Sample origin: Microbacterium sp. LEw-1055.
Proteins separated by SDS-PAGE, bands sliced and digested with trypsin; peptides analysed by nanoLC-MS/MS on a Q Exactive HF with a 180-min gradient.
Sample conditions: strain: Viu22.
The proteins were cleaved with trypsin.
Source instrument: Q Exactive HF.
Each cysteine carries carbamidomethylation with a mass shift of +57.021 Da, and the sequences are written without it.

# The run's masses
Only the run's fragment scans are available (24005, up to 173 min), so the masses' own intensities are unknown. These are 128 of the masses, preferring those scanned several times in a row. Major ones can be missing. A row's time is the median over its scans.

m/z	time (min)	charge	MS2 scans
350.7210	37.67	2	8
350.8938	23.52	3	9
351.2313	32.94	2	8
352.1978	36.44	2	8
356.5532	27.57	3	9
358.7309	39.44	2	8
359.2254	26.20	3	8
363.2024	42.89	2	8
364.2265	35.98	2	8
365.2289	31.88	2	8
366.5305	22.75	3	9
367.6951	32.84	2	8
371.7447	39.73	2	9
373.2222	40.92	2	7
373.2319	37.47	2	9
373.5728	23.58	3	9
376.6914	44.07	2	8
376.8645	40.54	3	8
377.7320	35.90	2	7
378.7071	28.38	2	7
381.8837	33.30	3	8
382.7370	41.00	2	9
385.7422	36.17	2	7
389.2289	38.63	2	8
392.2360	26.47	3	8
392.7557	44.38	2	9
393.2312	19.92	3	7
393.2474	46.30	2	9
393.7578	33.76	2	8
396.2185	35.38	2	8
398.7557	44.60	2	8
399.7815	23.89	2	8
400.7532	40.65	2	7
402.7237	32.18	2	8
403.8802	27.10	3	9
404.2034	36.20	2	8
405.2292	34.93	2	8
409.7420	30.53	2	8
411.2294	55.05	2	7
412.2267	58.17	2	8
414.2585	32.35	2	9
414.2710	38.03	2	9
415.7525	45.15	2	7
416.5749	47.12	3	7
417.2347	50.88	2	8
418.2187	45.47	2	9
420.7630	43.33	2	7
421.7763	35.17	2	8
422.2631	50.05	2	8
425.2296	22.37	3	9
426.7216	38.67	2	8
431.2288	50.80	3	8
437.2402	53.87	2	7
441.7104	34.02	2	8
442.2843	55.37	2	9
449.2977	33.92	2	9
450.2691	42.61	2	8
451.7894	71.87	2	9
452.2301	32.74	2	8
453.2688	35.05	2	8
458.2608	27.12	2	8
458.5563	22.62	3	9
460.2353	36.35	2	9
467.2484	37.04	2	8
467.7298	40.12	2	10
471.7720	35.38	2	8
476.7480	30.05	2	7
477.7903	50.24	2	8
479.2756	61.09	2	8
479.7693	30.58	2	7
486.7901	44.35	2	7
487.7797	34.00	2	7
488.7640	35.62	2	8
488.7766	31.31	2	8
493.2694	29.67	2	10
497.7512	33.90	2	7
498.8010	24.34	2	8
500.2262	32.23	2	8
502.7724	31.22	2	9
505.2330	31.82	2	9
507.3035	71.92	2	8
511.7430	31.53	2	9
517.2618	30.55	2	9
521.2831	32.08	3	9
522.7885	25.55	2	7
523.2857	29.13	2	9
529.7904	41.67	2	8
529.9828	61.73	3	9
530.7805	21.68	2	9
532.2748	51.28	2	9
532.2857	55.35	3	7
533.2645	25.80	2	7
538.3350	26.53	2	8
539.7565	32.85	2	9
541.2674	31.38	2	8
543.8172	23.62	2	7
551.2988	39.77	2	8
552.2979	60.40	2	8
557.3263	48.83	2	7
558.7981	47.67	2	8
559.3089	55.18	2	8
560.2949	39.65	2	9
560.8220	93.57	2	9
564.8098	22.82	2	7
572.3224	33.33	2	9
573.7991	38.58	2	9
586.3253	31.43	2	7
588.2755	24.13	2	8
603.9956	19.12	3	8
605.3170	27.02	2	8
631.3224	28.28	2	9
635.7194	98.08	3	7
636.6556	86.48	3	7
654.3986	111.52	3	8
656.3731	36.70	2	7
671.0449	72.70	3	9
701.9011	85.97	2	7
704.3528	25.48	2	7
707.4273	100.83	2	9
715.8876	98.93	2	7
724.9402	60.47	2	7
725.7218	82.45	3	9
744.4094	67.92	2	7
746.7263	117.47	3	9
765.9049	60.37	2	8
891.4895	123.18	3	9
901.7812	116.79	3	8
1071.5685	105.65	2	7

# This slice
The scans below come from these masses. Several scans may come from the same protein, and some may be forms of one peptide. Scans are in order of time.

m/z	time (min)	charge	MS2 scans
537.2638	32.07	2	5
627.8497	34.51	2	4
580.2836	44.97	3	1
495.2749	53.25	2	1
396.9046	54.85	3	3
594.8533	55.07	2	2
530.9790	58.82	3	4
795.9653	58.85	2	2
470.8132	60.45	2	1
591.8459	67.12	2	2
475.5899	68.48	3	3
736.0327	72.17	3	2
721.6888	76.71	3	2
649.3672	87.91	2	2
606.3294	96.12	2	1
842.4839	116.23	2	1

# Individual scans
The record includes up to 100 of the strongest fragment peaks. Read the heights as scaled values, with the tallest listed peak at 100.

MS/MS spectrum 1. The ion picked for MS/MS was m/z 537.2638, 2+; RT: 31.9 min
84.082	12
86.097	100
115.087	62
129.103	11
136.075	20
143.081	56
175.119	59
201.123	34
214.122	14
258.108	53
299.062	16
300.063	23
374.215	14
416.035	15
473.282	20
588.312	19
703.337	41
Sequence: AADLDDVAQR, 99%
What each peak is: 86.097 imm L/I, 115.087 a2, 143.081 b2, 175.119 y1, 258.108 b3, 374.215 y3, 473.282 y4, 588.312 y5, 703.337 y6

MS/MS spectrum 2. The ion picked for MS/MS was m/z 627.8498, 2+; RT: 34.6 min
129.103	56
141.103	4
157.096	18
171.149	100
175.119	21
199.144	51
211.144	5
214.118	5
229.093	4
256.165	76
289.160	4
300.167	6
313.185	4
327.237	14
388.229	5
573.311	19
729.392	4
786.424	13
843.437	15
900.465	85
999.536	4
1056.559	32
Sequence: VVGVGGGGVNAVNR, 99%
What each peak is: 129.103 int. VG-CO, 157.096 int. VG, 171.149 a2, 175.119 y1, 199.144 b2, 214.118 int. VN, 229.093 int. GGGG, 256.165 b3, 289.160 y2, 313.185 int. VGVG, 388.229 y3, 573.311 y5, 729.392 y7, 786.424 y8, 843.437 y9, 900.465 y10, 999.536 y11, 1056.559 y12

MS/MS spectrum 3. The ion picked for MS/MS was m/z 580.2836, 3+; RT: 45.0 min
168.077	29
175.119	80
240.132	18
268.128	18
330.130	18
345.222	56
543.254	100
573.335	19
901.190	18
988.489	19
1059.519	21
Sequence: RAAEDHAEEIEEALR, 90%
What each peak is: 175.119 y1, 330.130 int. AEE, 543.254 b5, 988.489 y8, 1059.519 y9

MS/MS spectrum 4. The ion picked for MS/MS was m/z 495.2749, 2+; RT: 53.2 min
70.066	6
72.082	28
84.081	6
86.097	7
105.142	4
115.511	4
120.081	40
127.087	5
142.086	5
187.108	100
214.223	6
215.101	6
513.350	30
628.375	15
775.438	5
Sequence: DVFDLRPK, 90%
What each peak is: 70.066 imm P, 72.082 imm V, 84.081 imm K-NH3, 86.097 imm L/I, 120.081 imm F, 187.108 a2, 215.101 b2, 513.350 y4, 628.375 y5, 775.438 y6

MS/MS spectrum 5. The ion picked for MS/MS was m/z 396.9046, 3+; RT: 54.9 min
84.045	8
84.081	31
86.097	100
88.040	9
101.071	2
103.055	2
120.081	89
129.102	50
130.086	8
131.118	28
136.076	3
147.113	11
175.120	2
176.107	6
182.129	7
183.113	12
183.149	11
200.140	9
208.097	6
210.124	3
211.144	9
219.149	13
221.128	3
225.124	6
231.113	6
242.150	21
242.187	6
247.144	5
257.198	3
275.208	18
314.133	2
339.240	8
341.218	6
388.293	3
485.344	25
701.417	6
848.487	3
Sequence: LQVFTDPLKK, 99%
What each peak is: 84.045 imm Q-NH3, 84.081 imm K-NH3, 86.097 imm L/I, 88.040 imm D, 101.071 imm Q, 120.081 imm F, 129.102 y1-H2O, 130.086 y1-NH3, 147.113 y1, 183.149 int. PL-CO, 211.144 int. PL, 219.149 int. VF-CO, 225.124 b2-NH3, 242.150 b2, 242.187 int. LK, 247.144 int. VF, 257.198 y2-H2O, 275.208 y2, 314.133 int. TDP, 339.240 int. PLK, 341.218 b3, 388.293 y3, 485.344 y4, 701.417 y6, 848.487 y7

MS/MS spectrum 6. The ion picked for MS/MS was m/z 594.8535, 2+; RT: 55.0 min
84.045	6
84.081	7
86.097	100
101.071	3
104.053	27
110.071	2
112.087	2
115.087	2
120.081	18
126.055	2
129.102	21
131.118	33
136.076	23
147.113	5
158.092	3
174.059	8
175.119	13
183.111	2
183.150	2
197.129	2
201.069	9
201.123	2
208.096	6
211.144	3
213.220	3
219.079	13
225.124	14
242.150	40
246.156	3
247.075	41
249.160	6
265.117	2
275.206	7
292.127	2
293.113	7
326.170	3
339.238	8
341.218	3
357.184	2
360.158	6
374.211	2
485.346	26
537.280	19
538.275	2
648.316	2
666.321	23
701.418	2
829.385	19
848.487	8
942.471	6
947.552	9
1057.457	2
The same neutral mass as scan 5, in a different charge state and at about the same time. Shared peaks include scan 5's b2, b3, y1, y2, y4, y6 and y7.
Sequence: LQVFTDPLKK, 99%
What each peak is: 84.045 imm Q-NH3, 84.081 imm K-NH3, 86.097 imm L/I, 101.071 imm Q, 120.081 imm F, 129.102 y1-H2O, 147.113 y1, 225.124 b2-NH3, 242.150 b2, 275.206 y2, 326.170 int. DPL, 339.238 int. PLK, 341.218 b3, 485.346 y4, 701.418 y6, 848.487 y7, 947.552 y8
Likely interfering peptide: MDLYEYQAR/2 at m/z 594.77, with 175.119 y1, 246.156 y2, 247.075 b2, 360.158 b3, 537.280 y4, 666.321 y5, 829.385 y6, 942.471 y7

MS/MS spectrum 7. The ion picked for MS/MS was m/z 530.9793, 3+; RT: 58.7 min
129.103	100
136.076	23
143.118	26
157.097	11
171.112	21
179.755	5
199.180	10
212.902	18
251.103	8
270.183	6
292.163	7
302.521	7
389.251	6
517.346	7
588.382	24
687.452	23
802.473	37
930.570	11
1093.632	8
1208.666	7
Sequence: VGLIDYKDVATLRK, 99%
What each peak is: 129.103 a2, 136.076 imm Y, 143.118 int. GL-CO, 157.097 b2, 171.112 int. GL, 270.183 b3, 292.163 int. YK, 517.346 y4, 588.382 y5, 687.452 y6, 802.473 y7, 930.570 y8, 1093.632 y9, 1208.666 y10

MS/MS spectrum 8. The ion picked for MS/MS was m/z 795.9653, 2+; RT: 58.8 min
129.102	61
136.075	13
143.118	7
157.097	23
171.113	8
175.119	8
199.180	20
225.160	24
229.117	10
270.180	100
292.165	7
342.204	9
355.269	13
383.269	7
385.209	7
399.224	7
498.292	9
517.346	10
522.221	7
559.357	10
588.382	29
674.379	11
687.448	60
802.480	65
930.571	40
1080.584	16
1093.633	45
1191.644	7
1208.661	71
Same neutral mass as scan 7, in a different charge state and at about the same time. The peaks in common include scan 7's b3, y4, y5, y6, y7, y8, y9 and y10.
Sequence: VGLIDYKDVATLRK, 99%
What each peak is: 129.102 a2, 136.075 imm Y, 143.118 int. GL-CO, 157.097 b2, 171.113 int. GL, 229.117 int. ID, 270.180 b3, 292.165 int. YK, 342.204 int. LID, 355.269 a4, 383.269 b4, 399.224 int. GLID, 498.292 b5, 517.346 y4, 522.221 int. DYKD, 588.382 y5, 687.448 y6, 802.480 y7, 930.571 y8, 1093.633 y9, 1191.644 y10-NH3, 1208.661 y10

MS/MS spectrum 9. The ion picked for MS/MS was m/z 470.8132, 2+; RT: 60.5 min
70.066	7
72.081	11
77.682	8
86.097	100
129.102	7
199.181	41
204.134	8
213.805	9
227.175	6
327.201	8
Sequence: LIVVQLAGK, 30%
What each peak is: 72.081 imm V, 86.097 imm L/I, 129.102 y1-H2O, 199.181 a2, 204.134 y2, 227.175 b2, 327.201 int. VVQ

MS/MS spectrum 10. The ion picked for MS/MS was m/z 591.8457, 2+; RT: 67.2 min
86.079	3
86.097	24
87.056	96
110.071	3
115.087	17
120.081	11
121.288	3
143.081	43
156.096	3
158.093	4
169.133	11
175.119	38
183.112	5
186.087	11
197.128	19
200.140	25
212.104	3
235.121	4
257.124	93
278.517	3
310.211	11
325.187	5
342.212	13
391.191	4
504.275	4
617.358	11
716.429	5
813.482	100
Sequence: AANIPVILTDR, 99%
What each peak is: 86.097 imm L/I, 87.056 imm N, 115.087 a2, 143.081 b2, 158.093 y1-NH3, 169.133 int. PV-CO, 175.119 y1, 186.087 int. AN, 197.128 int. PV, 257.124 b3, 310.211 int. IPV, 325.187 int. NIP, 391.191 y3, 504.275 y4, 617.358 y5, 716.429 y6, 813.482 y7

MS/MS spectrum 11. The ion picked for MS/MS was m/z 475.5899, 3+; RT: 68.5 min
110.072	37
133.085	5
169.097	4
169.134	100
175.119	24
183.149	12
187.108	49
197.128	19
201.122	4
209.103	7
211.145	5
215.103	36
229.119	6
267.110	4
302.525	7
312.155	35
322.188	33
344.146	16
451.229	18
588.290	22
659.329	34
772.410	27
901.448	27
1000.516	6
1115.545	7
Sequence: IPVDVELAHEFR, 95%; or VPVEVELAHEFR, 5%
What each peak is (first sequence): 110.072 imm H, 169.134 int. PV-CO, 175.119 y1, 183.149 a2, 187.108 int. VD-CO, 197.128 int. PV, 201.122 int. VE-CO, 209.103 int. AH, 211.145 b2, 215.103 int. VD, 229.119 int. VE, 267.110 int. HE, 312.155 int. PVD, 322.188 y2, 344.146 int. DVE, 451.229 y3, 588.290 y4, 659.329 y5, 772.410 y6, 901.448 y7, 1000.516 y8, 1115.545 y9

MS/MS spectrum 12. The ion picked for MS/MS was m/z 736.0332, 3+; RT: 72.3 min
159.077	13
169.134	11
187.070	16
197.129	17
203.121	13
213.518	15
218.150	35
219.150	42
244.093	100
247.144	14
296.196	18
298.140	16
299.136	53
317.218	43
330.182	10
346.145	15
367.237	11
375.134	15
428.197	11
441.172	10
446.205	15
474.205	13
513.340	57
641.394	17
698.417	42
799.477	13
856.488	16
Sequence: GADMVFVTAGEGGGTGTGGAPVVAK, 90%
What each peak is: 159.077 int. GT, 169.134 int. PV-CO, 187.070 int. AD, 197.129 int. PV, 218.150 y2, 219.150 int. VF-CO, 244.093 b3, 247.144 int. VF, 296.196 int. PVV, 317.218 y3, 346.145 int. DMV, 367.237 int. APVV, 375.134 b4, 446.205 a5, 474.205 b5, 513.340 y5, 641.394 y7, 698.417 y8, 799.477 y9, 856.488 y10

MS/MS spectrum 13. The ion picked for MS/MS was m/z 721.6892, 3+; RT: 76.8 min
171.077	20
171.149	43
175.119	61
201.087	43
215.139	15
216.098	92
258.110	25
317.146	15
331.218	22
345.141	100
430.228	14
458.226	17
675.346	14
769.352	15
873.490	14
Sequence: SGAEIVAADFSPGMIAEGERR, 90%
What each peak is: 175.119 y1, 201.087 int. AE, 216.098 b3, 258.110 int. GAE, 317.146 a4, 331.218 y2, 345.141 b4, 430.228 a5, 458.226 b5

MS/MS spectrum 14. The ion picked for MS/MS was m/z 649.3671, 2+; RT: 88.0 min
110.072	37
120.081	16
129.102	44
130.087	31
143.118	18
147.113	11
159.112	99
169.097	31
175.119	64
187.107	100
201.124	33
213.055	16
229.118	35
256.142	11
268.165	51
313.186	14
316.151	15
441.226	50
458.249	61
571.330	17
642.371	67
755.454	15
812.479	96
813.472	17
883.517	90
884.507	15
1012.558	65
Sequence: VSVEAGIALPWR, 99%
What each peak is: 159.112 a2, 169.097 b2-H2O, 175.119 y1, 187.107 b2, 201.124 int. VE-CO, 229.118 int. VE, 268.165 b3-H2O, 313.186 int. AGIA, 316.151 int. SVE, 441.226 y3-NH3, 458.249 y3, 571.330 y4, 642.371 y5, 755.454 y6, 812.479 y7, 883.517 y8, 1012.558 y9

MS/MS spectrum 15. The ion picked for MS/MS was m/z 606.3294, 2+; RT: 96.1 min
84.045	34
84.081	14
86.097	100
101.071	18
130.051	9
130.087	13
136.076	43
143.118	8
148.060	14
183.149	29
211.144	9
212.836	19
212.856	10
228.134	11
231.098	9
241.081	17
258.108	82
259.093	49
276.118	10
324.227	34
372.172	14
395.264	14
Sequence: EELAPILAVQE, 90%
What each peak is: 84.045 imm E-H2O, 86.097 imm L/I, 101.071 imm Q, 130.051 y1-H2O, 148.060 y1, 183.149 int. PI-CO, 211.144 int. PI, 228.134 int. VQ, 231.098 a2, 241.081 b2-H2O, 258.108 y2-H2O, 259.093 b2, 276.118 y2, 324.227 int. PIL, 372.172 b3, 395.264 int. LAPI

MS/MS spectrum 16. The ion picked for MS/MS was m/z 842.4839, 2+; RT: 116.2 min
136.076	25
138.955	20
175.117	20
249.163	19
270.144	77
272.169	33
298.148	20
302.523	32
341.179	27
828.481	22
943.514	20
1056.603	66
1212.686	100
Sequence: STVALGVLDALSLATPR, 90%
What each peak is: 175.117 y1, 270.144 b3-H2O, 272.169 y2, 341.179 b4-H2O, 828.481 y8, 943.514 y9, 1056.603 y10, 1212.686 y12

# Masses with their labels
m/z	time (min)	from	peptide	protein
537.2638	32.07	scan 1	AADLDDVAQR	Phosphoenolpyruvate-protein phosphotransferase (A0A4Y3QIM5)
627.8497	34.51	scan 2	VVGVGGGGVNAVNR	ftsZ
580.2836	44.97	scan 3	RAAEDHAEEIEEALR	ftsZ
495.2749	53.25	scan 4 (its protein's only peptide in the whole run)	DVFDLRPK	metK (rests on one peptide)
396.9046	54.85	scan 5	LQVFTDPLKK	-
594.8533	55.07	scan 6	LQVFTDPLKK	-
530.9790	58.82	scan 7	VGLIDYKDVATLRK	-
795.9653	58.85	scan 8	VGLIDYKDVATLRK	-
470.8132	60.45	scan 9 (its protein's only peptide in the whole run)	LIVVQLAGK (only a guess)	ruvA, if the peptide is right (rests on one peptide)
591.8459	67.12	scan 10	AANIPVILTDR	-
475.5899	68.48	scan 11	IPVDVELAHEFR	-
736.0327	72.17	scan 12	GADMVFVTAGEGGGTGTGGAPVVAK	ftsZ
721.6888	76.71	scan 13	SGAEIVAADFSPGMIAEGERR	-
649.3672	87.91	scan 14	VSVEAGIALPWR	-
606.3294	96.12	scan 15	EELAPILAVQE	-
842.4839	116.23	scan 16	STVALGVLDALSLATPR	-

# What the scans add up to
- Scans 2, 3 and 12: 3 peptides of Cell division protein FtsZ (ftsZ, A0A147F7M2, Microbacterium testaceum). These scans cover residues 13-26 and 77-116 of its 395 residues.